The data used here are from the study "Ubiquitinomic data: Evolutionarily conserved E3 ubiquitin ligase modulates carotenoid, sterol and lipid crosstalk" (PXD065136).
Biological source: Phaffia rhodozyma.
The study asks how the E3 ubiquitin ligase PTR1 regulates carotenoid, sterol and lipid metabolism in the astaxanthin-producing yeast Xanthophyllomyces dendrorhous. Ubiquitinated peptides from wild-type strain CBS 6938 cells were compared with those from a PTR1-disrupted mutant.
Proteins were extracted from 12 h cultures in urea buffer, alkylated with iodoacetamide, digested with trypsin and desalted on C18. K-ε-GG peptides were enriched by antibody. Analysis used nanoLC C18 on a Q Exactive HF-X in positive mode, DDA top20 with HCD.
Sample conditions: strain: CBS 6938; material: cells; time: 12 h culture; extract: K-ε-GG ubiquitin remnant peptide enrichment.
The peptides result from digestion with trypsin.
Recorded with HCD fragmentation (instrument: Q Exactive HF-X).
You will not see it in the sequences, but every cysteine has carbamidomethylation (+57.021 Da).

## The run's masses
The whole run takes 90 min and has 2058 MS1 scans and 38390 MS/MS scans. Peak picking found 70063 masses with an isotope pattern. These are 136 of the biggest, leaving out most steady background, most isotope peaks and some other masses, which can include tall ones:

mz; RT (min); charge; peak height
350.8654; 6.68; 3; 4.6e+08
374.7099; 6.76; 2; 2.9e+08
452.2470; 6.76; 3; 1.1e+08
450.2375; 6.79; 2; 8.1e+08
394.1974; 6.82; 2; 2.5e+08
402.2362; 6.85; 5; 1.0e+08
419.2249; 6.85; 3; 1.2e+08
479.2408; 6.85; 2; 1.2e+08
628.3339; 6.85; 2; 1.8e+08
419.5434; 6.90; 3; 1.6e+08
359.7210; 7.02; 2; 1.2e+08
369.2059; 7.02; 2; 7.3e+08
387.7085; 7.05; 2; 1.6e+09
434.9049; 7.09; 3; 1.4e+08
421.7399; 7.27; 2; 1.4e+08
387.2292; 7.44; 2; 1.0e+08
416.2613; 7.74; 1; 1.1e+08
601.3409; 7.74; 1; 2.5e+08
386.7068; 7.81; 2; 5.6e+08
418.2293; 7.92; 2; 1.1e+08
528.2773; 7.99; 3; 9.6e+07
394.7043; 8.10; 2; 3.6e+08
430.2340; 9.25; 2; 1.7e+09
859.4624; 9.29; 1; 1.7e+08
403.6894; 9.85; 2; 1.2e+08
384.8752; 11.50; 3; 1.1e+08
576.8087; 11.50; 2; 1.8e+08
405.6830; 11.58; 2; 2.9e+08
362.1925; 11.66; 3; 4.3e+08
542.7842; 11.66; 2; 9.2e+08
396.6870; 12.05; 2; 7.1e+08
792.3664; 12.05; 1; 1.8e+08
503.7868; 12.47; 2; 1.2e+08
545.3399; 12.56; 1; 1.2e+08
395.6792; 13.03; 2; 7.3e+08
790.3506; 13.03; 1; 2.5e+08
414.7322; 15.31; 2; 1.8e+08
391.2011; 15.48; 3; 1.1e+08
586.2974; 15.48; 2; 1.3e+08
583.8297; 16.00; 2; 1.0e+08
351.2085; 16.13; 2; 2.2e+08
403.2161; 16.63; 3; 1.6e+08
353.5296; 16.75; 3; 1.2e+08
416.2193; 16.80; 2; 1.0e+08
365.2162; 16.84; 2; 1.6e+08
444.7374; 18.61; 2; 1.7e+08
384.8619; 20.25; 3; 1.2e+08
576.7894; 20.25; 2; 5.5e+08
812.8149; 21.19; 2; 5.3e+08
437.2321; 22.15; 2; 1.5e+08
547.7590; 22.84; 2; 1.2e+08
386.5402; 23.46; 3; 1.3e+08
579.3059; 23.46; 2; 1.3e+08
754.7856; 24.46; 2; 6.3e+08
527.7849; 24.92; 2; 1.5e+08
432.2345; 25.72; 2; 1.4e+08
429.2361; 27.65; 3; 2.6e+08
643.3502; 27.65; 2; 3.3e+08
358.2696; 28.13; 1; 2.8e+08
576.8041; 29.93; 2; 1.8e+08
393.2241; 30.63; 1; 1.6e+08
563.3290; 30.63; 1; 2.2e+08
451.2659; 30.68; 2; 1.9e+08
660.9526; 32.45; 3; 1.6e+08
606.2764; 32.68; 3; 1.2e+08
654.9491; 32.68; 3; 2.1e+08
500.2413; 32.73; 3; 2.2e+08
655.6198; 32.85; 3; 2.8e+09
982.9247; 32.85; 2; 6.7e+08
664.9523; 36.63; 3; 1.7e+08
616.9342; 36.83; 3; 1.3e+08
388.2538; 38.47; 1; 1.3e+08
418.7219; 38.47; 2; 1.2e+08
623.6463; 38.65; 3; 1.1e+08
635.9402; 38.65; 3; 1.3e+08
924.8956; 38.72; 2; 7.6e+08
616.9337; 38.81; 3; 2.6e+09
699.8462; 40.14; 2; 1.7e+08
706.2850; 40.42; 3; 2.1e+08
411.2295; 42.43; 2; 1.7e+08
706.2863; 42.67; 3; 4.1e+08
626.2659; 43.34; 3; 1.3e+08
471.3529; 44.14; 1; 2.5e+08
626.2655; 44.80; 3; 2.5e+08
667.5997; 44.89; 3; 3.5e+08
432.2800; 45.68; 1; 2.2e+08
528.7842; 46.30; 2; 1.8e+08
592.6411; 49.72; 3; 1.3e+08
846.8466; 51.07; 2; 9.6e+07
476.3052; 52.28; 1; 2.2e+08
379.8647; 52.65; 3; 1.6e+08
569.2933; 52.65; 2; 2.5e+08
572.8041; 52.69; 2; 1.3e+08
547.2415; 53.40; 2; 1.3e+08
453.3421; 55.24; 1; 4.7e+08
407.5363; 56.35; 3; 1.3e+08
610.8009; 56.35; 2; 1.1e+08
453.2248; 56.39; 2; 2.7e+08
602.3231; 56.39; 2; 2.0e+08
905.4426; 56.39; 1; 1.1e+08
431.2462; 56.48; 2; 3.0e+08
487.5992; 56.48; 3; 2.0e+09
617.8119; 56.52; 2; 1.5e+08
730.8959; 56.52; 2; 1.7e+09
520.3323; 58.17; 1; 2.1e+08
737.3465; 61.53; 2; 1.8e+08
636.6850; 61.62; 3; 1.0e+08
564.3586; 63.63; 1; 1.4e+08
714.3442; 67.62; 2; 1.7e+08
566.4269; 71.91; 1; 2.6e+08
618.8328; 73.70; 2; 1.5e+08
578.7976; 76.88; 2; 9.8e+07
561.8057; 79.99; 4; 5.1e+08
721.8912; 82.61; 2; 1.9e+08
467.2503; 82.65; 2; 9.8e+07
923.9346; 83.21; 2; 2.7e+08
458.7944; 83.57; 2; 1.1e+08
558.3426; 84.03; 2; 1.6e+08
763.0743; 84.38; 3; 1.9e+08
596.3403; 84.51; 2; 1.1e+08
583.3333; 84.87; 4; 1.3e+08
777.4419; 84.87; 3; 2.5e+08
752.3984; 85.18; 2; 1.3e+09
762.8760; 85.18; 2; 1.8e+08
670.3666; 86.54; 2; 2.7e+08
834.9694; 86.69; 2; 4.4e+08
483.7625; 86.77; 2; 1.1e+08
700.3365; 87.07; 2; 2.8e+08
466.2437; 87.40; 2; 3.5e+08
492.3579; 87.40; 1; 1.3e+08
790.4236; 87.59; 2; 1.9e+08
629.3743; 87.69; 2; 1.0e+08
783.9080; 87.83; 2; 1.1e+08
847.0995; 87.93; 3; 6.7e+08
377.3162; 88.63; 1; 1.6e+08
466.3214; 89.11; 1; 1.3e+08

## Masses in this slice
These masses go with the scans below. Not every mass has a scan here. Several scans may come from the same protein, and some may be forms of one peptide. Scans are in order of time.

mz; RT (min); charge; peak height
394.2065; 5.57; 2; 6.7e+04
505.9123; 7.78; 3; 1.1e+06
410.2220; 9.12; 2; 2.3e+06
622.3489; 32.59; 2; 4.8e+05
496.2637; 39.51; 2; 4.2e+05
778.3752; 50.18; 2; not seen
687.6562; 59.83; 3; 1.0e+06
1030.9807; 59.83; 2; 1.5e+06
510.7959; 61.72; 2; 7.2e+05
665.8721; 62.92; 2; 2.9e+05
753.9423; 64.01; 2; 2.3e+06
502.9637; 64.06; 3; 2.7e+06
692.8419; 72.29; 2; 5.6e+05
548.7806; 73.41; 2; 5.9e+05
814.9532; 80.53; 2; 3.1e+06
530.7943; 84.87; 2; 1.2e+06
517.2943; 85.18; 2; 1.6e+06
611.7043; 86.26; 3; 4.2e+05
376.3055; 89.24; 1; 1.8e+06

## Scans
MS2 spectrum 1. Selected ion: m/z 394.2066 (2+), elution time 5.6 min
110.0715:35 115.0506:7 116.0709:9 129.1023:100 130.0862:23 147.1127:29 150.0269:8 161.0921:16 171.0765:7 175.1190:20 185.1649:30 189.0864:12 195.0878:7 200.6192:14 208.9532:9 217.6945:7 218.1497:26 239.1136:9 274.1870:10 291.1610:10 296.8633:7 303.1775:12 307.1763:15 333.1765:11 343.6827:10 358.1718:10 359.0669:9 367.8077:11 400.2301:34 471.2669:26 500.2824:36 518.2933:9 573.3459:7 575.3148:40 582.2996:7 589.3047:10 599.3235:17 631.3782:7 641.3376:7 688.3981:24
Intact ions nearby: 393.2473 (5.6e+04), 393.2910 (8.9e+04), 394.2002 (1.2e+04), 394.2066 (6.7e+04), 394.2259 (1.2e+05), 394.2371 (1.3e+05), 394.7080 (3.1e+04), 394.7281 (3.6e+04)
Likeliest peptide: TSQAPGAR (confidence 0.99)
Source protein: Cyclophilin-type peptidyl-prolyl cis-trans isomerase (A0A0F7SMP0, Phaffia rhodozyma)
Fragment annotation:
161.0921  a2
171.0765  b2-H2O
175.1190  y1
189.0864  b2
200.6192  y4^2
303.1775  y3
343.6827  y7^2
400.2301  y4
471.2669  y5
582.2996  y6-NH3
599.3235  y6

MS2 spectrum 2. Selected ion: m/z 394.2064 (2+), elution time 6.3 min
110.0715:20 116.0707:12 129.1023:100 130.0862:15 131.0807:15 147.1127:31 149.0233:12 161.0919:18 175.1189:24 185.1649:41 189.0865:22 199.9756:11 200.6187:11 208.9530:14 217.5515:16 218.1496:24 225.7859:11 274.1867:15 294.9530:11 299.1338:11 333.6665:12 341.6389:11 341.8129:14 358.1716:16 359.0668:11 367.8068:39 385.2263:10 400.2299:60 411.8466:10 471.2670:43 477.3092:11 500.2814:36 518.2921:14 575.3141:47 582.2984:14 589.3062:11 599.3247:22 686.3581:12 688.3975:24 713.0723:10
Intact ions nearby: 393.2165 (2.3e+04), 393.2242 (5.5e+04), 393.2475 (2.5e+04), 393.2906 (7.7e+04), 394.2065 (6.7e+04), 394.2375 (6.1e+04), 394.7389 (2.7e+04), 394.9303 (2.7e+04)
Same precursor as scan 1. Recurring here: scan 1's b2, y1, y4, y4^2, y5 and y6.
Likeliest peptide: TSQAPGAR (confidence 0.99)
Source protein: Cyclophilin-type peptidyl-prolyl cis-trans isomerase (A0A0F7SMP0, Phaffia rhodozyma)
Fragment annotation:
161.0919  a2
175.1189  y1
189.0865  b2
200.6187  y4^2
299.1338  b3-H2O
400.2299  y4
471.2670  y5
582.2984  y6-NH3
599.3247  y6
686.3581  y7

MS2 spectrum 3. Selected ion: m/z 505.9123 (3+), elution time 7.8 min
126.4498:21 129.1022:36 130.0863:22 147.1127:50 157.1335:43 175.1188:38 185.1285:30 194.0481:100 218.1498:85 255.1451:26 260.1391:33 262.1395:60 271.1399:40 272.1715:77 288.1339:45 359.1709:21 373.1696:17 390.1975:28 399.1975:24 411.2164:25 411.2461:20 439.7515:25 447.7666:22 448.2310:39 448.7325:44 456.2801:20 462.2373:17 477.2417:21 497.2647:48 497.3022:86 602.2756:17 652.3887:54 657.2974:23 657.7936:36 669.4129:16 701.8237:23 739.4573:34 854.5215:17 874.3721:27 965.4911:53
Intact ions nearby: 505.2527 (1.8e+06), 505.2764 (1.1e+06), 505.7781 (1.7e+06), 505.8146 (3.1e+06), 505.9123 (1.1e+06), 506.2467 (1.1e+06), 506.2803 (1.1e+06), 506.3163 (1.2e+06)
Likeliest peptide: LAQSK[+114.0429]SQEMHDK (confidence 0.99)
Source protein: Uncharacterized conserved protein (A0A0F7SK27, Phaffia rhodozyma)
Fragment annotation:
129.1022  y1-H2O
130.0863  y1-NH3
147.1127  y1
157.1335  a2
185.1285  b2
262.1395  y2
399.1975  y3
602.2756  y9^2
657.2974  y10-H2O^2
657.7936  y10-NH3^2
701.8237  y11^2
874.3721  y7

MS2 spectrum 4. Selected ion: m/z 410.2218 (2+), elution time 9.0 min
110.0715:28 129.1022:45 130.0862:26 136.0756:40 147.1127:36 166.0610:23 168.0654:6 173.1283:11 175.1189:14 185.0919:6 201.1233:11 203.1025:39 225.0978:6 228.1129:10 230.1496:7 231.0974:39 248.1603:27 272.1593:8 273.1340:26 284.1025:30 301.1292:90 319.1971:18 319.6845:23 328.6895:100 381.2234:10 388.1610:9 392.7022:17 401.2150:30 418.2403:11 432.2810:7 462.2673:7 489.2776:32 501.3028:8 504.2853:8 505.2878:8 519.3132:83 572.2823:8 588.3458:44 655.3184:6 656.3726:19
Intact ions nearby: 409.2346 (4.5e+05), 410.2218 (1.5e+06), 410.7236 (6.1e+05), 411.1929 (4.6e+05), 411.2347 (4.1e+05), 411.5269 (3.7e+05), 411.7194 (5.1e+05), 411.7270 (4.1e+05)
Likeliest peptide: YHSLATK (confidence 0.99)
Source protein: Multifunctional tryptophan biosynthesis protein (A0A0F7SKP6, Phaffia rhodozyma)
Fragment annotation:
110.0715  imm. H
129.1022  y1-H2O
130.0862  y1-NH3
136.0756  imm. Y
147.1127  y1
173.1283  int(SL-CO)
201.1233  int(SL)
225.0978  int(HS)
230.1496  y2-H2O
248.1603  y2
272.1593  int(SLA)
273.1340  a2
301.1292  b2
319.1971  y3
319.6845  y6-H2O^2
328.6895  y6^2
388.1610  b3
401.2150  parent-H2O^2
432.2810  y4
501.3028  y5-H2O
519.3132  y5
572.2823  b5
655.3184  b6-H2O
656.3726  y6

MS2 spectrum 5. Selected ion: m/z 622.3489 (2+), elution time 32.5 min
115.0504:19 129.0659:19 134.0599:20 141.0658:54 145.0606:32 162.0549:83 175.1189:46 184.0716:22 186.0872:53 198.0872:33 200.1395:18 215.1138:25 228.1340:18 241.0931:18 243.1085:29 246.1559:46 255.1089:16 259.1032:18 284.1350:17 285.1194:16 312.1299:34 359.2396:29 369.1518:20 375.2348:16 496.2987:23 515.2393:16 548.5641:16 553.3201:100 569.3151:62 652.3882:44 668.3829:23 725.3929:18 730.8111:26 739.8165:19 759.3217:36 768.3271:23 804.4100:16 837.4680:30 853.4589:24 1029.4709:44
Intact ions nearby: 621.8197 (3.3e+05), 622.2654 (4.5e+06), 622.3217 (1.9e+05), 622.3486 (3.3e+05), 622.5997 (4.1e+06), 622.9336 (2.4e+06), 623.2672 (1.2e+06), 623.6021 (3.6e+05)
Likeliest peptide: NIVISPGPGHPR (confidence 0.90)
Source protein: Multifunctional tryptophan biosynthesis protein (A0A0F7SKP6, Phaffia rhodozyma)
Fragment annotation:
175.1189  y1
200.1395  a2
228.1340  b2
804.4100  y8

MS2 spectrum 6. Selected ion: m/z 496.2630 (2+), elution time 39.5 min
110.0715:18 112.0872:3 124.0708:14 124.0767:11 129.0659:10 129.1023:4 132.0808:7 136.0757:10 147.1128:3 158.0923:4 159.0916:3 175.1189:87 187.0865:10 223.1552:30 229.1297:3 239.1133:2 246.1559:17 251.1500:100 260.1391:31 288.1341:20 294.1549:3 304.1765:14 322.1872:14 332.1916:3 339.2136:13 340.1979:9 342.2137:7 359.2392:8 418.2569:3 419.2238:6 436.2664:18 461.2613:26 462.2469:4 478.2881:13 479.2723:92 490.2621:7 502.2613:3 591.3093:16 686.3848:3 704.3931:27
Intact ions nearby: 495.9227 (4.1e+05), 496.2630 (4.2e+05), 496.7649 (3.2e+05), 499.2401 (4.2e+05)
Likeliest peptide: TWLTASNAK (confidence 0.99)
Source protein: Mitochondrial DNA polymerase catalytic subunit (A0A0F7SMQ3, Phaffia rhodozyma)
Fragment annotation:
129.1023  y1-H2O
147.1128  y1
159.0916  imm. W
260.1391  a2
288.1341  b2
332.1916  y3
419.2238  y4
490.2621  y5
502.2613  b4
591.3093  y6
686.3848  y7-H2O
704.3931  y7

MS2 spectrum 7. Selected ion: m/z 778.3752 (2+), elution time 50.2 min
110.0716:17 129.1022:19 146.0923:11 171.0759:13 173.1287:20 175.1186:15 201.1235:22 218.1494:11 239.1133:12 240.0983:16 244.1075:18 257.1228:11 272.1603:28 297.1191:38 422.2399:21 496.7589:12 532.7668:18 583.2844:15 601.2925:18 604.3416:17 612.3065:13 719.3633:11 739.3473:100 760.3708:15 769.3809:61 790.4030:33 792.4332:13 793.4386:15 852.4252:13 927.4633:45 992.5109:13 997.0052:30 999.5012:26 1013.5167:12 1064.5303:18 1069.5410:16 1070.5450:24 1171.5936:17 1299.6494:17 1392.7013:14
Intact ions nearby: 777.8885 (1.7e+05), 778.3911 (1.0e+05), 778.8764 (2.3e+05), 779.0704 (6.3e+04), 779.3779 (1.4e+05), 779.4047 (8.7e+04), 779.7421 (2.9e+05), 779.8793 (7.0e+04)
Likeliest peptide: GWFTHHADALSASR (confidence 0.99)
Source protein: Multifunctional tryptophan biosynthesis protein (A0A0F7SKP6, Phaffia rhodozyma)
Fragment annotation:
110.0716  imm. H
175.1186  y1
244.1075  b2
272.1603  int(ALS)
532.7668  y10^2
583.2844  y11^2
604.3416  y6
719.3633  y7
790.4030  y8
927.4633  y9
1064.5303  y10

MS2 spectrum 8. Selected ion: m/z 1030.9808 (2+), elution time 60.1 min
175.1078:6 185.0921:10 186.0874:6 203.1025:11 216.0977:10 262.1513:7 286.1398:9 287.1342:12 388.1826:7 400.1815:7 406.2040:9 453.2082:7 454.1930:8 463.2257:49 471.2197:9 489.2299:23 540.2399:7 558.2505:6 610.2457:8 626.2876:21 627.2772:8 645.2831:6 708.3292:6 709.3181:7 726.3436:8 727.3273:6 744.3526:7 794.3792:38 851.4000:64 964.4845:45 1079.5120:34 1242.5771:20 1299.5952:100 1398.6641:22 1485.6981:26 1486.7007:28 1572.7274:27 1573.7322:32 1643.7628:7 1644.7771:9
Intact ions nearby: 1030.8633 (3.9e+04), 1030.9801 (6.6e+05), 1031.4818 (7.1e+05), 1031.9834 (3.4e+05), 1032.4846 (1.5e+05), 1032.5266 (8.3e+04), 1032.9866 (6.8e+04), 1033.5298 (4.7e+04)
Likeliest peptide: TTTNASSVGYDLGPAYGGSSR (confidence 0.99)
Source protein: Related to scs2-required for inositol metabolism (A0A0F7SRI1, Phaffia rhodozyma)
Fragment annotation:
175.1078  a2
185.0921  b2-H2O
186.0874  int(NA)
203.1025  b2
216.0977  int(TN)
262.1513  y2
286.1398  b3-H2O
287.1342  int(TNA)
388.1826  int(TTNA)
400.1815  b4-H2O
406.2040  y4
463.2257  y5
471.2197  b5-H2O
489.2299  b5
558.2505  b6-H2O
626.2876  y6
645.2831  b7-H2O
744.3526  b8-H2O
794.3792  y8
851.4000  y9
964.4845  y10
1079.5120  y11
1242.5771  y12
1299.5952  y13
1398.6641  y14
1485.6981  y15
1486.7007  y15+i
1572.7274  y16
1573.7322  y16+i
1643.7628  y17
1644.7771  y17+i

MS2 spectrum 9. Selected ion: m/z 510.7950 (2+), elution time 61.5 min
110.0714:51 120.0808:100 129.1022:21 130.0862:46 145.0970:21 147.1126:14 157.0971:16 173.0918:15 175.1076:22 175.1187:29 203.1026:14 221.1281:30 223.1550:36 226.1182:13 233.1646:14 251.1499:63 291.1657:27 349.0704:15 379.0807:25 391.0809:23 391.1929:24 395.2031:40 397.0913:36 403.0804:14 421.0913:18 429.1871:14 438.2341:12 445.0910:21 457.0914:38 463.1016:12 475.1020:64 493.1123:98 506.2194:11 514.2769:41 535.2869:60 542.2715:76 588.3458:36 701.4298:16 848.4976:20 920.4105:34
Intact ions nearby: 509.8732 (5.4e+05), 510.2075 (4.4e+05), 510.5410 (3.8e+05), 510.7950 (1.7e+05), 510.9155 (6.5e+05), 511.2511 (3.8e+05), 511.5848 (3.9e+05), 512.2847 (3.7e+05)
Likeliest peptide: TAFIVNVTR (confidence 0.99)
Source protein: Mitochondrial DNA polymerase catalytic subunit (A0A0F7SMQ3, Phaffia rhodozyma)
Fragment annotation:
120.0808  imm. F
145.0970  a2
173.0918  b2
175.1187  y1
588.3458  y5
701.4298  y6
848.4976  y7

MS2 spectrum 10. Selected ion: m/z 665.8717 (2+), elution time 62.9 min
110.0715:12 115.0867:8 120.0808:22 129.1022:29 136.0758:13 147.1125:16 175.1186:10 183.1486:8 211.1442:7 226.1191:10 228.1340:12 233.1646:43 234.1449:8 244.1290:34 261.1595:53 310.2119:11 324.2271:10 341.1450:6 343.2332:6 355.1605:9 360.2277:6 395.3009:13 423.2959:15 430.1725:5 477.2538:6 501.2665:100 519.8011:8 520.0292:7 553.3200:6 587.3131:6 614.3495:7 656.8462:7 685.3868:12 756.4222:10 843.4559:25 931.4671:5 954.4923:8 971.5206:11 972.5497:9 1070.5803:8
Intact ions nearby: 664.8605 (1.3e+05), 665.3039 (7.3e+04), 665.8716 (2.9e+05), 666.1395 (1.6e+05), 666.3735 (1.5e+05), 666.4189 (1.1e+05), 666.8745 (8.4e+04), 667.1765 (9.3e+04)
Likeliest peptide: FLVQSAAIPQEK (confidence 0.99)
Source protein: Related to scs2-required for inositol metabolism (A0A0F7SRI1, Phaffia rhodozyma)
Fragment annotation:
120.0808  imm. F
129.1022  y1-H2O
147.1125  y1
183.1486  int(IP-CO)
211.1442  int(IP)
226.1191  int(PQ)
228.1340  int(VQ)
233.1646  a2
261.1595  b2
355.1605  int(PQE)
360.2277  b3
477.2538  y9-H2O^2
501.2665  y4
614.3495  y5
685.3868  y6
756.4222  y7
843.4559  y8
954.4923  y9-NH3
971.5206  y9
1070.5803  y10

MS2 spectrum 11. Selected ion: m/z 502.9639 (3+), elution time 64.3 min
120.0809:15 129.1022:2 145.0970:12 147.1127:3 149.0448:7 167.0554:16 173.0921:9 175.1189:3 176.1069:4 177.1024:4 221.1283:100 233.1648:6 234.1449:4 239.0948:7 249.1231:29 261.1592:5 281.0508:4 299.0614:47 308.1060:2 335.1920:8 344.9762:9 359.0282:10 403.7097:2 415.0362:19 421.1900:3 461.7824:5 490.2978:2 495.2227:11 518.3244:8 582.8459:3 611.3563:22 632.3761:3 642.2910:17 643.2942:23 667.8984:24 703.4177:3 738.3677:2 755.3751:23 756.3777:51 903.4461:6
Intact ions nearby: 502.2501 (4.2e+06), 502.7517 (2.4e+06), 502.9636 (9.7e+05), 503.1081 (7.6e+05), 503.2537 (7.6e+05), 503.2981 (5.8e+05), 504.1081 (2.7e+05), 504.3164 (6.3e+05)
Likeliest peptide: TALGELPNRPAVLR (confidence 0.99)
Source protein: Multifunctional tryptophan biosynthesis protein (A0A0F7SKP6, Phaffia rhodozyma)
Fragment annotation:
145.0970  a2
173.0921  b2
175.1189  y1
461.7824  y8^2
518.3244  y9^2
582.8459  y10^2
611.3563  y11^2
667.8984  y12^2
703.4177  y13^2
Likely interfering peptide: TFLFCTSK (2+), giving y1 147.1127, y2 234.1449, b2 249.1231, y3 335.1920, y4 495.2227, y5 642.2910, y6 755.3751

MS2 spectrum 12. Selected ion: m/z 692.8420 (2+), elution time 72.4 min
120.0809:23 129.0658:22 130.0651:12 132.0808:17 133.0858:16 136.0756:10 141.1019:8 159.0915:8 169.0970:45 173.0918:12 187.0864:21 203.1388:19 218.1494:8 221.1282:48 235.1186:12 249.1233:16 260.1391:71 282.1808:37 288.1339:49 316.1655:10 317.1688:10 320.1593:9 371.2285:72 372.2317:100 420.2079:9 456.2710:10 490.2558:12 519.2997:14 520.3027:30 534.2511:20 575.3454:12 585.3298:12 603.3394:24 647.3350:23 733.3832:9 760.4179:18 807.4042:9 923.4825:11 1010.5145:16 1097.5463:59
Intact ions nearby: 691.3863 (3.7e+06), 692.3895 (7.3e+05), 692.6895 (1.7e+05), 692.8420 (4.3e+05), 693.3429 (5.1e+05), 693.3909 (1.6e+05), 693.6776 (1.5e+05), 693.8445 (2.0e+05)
Likeliest peptide: TWSSYIINSDAK (confidence 0.99)
Source protein: Mitochondrial DNA polymerase catalytic subunit (A0A0F7SMQ3, Phaffia rhodozyma)
Fragment annotation:
136.0756  imm. Y
159.0915  imm. W
218.1494  y2
260.1391  a2
288.1339  b2
420.2079  y4
534.2511  y5
647.3350  y6
760.4179  y7
923.4825  y8
1010.5145  y9
1097.5463  y10

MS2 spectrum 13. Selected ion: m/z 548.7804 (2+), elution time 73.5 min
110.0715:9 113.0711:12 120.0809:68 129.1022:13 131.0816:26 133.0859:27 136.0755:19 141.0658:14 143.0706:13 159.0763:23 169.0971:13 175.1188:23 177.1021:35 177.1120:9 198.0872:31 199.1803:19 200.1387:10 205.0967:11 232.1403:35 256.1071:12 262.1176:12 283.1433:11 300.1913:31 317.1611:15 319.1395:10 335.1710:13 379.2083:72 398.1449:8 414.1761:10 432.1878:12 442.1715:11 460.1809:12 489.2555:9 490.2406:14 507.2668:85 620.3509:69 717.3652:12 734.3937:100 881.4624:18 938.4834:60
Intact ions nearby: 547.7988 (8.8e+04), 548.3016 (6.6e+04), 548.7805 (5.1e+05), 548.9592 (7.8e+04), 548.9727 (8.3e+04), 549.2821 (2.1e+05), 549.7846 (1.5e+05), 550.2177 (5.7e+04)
Likeliest peptide: GTGFNLQFGR (confidence 0.99)
Source protein: Uncharacterized conserved protein (A0A0F7SGQ6, Phaffia rhodozyma)
Fragment annotation:
120.0809  imm. F
131.0816  a2
141.0658  b2-H2O
159.0763  b2
175.1188  y1
177.1021  int(GF-CO)
198.0872  b3-H2O
205.0967  int(GF)
232.1403  y2
262.1176  int(FN)
319.1395  int(GFN)
379.2083  y3
460.1809  b5-NH3
489.2555  y4-H2O
490.2406  y4-NH3
507.2668  y4
620.3509  y5
717.3652  y6-NH3
734.3937  y6
881.4624  y7
938.4834  y8

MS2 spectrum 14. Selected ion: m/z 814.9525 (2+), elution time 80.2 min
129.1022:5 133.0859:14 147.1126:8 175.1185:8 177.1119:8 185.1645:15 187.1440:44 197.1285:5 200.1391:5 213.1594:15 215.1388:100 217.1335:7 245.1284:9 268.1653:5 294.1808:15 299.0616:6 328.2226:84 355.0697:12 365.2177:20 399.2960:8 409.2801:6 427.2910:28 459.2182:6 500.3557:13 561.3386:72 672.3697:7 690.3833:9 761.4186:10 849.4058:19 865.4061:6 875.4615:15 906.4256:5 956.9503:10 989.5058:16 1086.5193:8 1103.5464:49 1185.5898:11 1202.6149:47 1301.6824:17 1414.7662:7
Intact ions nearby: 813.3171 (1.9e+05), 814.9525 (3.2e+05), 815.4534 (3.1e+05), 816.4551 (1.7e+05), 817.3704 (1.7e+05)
Likeliest peptide: TLLVVNNNAEPVAFK (confidence 0.99)
Source protein: Related to scs2-required for inositol metabolism (A0A0F7SRI1, Phaffia rhodozyma)
Fragment annotation:
129.1022  y1-H2O
147.1126  y1
185.1645  int(LV-CO)
187.1440  a2
197.1285  b2-H2O
213.1594  int(LV)
215.1388  b2
268.1653  int(PVA)
294.1808  y2
328.2226  b3
365.2177  y3
399.2960  a4
409.2801  b4-H2O
427.2910  b4
561.3386  y5
672.3697  y6-H2O
690.3833  y6
761.4186  y7
875.4615  y8
989.5058  y9
1086.5193  y10-NH3
1103.5464  y10
1185.5898  y11-NH3
1202.6149  y11
1301.6824  y12
1414.7662  y13

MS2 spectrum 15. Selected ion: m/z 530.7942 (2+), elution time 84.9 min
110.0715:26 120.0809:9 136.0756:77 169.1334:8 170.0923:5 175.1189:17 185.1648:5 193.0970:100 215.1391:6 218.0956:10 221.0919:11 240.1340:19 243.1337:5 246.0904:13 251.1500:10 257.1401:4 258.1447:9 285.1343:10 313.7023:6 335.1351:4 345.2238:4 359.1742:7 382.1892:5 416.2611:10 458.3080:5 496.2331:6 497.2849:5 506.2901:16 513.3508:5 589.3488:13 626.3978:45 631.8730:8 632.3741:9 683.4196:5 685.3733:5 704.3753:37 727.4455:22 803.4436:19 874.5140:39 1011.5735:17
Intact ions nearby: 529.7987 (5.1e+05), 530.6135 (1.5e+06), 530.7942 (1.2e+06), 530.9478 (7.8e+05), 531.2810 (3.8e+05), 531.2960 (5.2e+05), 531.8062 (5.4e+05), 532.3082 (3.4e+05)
Likeliest peptide: GSLVDMLAVR (confidence 0.99)
Source protein: Multifunctional tryptophan biosynthesis protein (A0A0F7SKP6, Phaffia rhodozyma)
Fragment annotation:
175.1189  y1
240.1340  b3-H2O
258.1447  b3
345.2238  y3
458.3080  y4
589.3488  y5
704.3753  y6
803.4436  y7
Likely interfering peptide: GYNMLHFTPLQLR (3+), giving b2 221.0919, b3 335.1351, y3 416.2611, y5 626.3978, y6 727.4455, y7 874.5140, y8 1011.5735

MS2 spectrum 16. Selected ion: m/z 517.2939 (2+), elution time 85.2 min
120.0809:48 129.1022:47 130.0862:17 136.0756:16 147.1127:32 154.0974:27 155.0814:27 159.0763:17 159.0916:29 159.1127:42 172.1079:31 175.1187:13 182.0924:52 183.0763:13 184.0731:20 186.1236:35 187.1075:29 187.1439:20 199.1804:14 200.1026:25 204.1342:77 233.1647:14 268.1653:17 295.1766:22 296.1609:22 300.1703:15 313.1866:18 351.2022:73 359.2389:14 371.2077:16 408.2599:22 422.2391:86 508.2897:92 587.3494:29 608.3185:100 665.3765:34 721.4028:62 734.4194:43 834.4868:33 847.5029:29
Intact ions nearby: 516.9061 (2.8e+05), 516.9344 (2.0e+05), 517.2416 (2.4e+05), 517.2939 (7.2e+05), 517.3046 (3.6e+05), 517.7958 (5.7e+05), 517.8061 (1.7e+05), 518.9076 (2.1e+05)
Likeliest peptide: QAILWAFGK (confidence 0.99)
Source protein: Multifunctional tryptophan biosynthesis protein (A0A0F7SKP6, Phaffia rhodozyma)
Fragment annotation:
120.0809  imm. F
129.1022  y1-H2O
130.0862  y1-NH3
147.1127  y1
159.0916  imm. W
172.1079  a2
182.0924  b2-H2O
183.0763  b2-NH3
186.1236  y2-H2O
187.1075  y2-NH3
200.1026  b2
204.1342  y2
295.1766  b3-H2O
296.1609  b3-NH3
300.1703  int(LW)
313.1866  b3
351.2022  y3
371.2077  int(LWA)
408.2599  b4-H2O
422.2391  y4
508.2897  parent-H2O^2
608.3185  y5
665.3765  b6-H2O
721.4028  y6
834.4868  y7

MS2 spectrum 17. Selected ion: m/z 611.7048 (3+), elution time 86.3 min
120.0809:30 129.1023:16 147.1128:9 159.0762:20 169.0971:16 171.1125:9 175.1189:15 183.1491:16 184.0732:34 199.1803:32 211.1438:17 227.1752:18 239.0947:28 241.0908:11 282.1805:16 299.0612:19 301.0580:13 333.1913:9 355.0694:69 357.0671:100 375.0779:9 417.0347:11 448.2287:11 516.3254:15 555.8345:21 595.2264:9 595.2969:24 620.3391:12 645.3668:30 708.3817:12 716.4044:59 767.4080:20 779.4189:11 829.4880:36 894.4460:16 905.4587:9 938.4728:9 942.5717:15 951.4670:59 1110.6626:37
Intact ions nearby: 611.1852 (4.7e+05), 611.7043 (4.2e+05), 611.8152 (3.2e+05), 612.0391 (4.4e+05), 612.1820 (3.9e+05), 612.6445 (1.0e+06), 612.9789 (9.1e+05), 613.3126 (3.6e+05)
Likeliest peptide: LLQSAPLPAILAEVK[+114.0429]R (confidence 0.99)
Source protein: Multifunctional tryptophan biosynthesis protein (A0A0F7SKP6, Phaffia rhodozyma)
Fragment annotation:
175.1189  y1
199.1803  a2
227.1752  b2
282.1805  int(APL)
516.3254  y3
555.8345  y9^2
645.3668  y4
716.4044  y5
829.4880  y6
942.5717  y7
1110.6626  y9

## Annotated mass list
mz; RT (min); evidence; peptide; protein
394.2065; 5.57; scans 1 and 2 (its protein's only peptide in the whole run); TSQAPGAR; Cyclophilin-type peptidyl-prolyl cis-trans isomerase (A0A0F7SMP0) (rests on one peptide)
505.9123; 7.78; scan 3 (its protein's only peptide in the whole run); LAQSK[+114.0429]SQEMHDK; Uncharacterized conserved protein (A0A0F7SK27) (rests on one peptide)
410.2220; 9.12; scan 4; YHSLATK; Multifunctional tryptophan biosynthesis protein (A0A0F7SKP6)
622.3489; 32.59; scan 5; NIVISPGPGHPR; Multifunctional tryptophan biosynthesis protein (A0A0F7SKP6)
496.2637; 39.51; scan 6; TWLTASNAK; Mitochondrial DNA polymerase catalytic subunit (A0A0F7SMQ3)
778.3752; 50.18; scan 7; GWFTHHADALSASR; Multifunctional tryptophan biosynthesis protein (A0A0F7SKP6)
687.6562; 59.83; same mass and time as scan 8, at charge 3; TTTNASSVGYDLGPAYGGSSR; Related to scs2-required for inositol metabolism (A0A0F7SRI1)
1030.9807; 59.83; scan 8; TTTNASSVGYDLGPAYGGSSR; Related to scs2-required for inositol metabolism (A0A0F7SRI1)
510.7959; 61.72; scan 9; TAFIVNVTR; Mitochondrial DNA polymerase catalytic subunit (A0A0F7SMQ3)
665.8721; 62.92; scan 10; FLVQSAAIPQEK; Related to scs2-required for inositol metabolism (A0A0F7SRI1)
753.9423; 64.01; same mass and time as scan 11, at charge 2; TALGELPNRPAVLR; Multifunctional tryptophan biosynthesis protein (A0A0F7SKP6)
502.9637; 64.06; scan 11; TALGELPNRPAVLR; Multifunctional tryptophan biosynthesis protein (A0A0F7SKP6)
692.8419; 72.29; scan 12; TWSSYIINSDAK; Mitochondrial DNA polymerase catalytic subunit (A0A0F7SMQ3)
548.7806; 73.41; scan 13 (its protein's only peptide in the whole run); GTGFNLQFGR; Uncharacterized conserved protein (A0A0F7SGQ6) (rests on one peptide)
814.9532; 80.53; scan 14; TLLVVNNNAEPVAFK; Related to scs2-required for inositol metabolism (A0A0F7SRI1)
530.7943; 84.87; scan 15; GSLVDMLAVR; Multifunctional tryptophan biosynthesis protein (A0A0F7SKP6)
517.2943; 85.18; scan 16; QAILWAFGK; Multifunctional tryptophan biosynthesis protein (A0A0F7SKP6)
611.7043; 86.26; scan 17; LLQSAPLPAILAEVK[+114.0429]R; Multifunctional tryptophan biosynthesis protein (A0A0F7SKP6)
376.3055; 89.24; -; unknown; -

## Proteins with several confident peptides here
- Scans 4, 5, 7, 11, 15, 16 and 17: 7 peptides of Multifunctional tryptophan biosynthesis protein (A0A0F7SKP6, Phaffia rhodozyma). These scans cover residues 34-45, 53-61, 88-94, 208-223, 263-286 and 536-549 of its 743 residues.
- Scans 6, 9 and 12: 3 peptides of Mitochondrial DNA polymerase catalytic subunit (A0A0F7SMQ3, Phaffia rhodozyma). These scans cover residues 540-551, 1106-1114 and 1182-1190 of its 1649 residues.
- Scans 8, 10 and 14: 3 peptides of Related to scs2-required for inositol metabolism (A0A0F7SRI1, Phaffia rhodozyma). These scans cover residues 24-38, 85-96 and 193-213 of its 356 residues.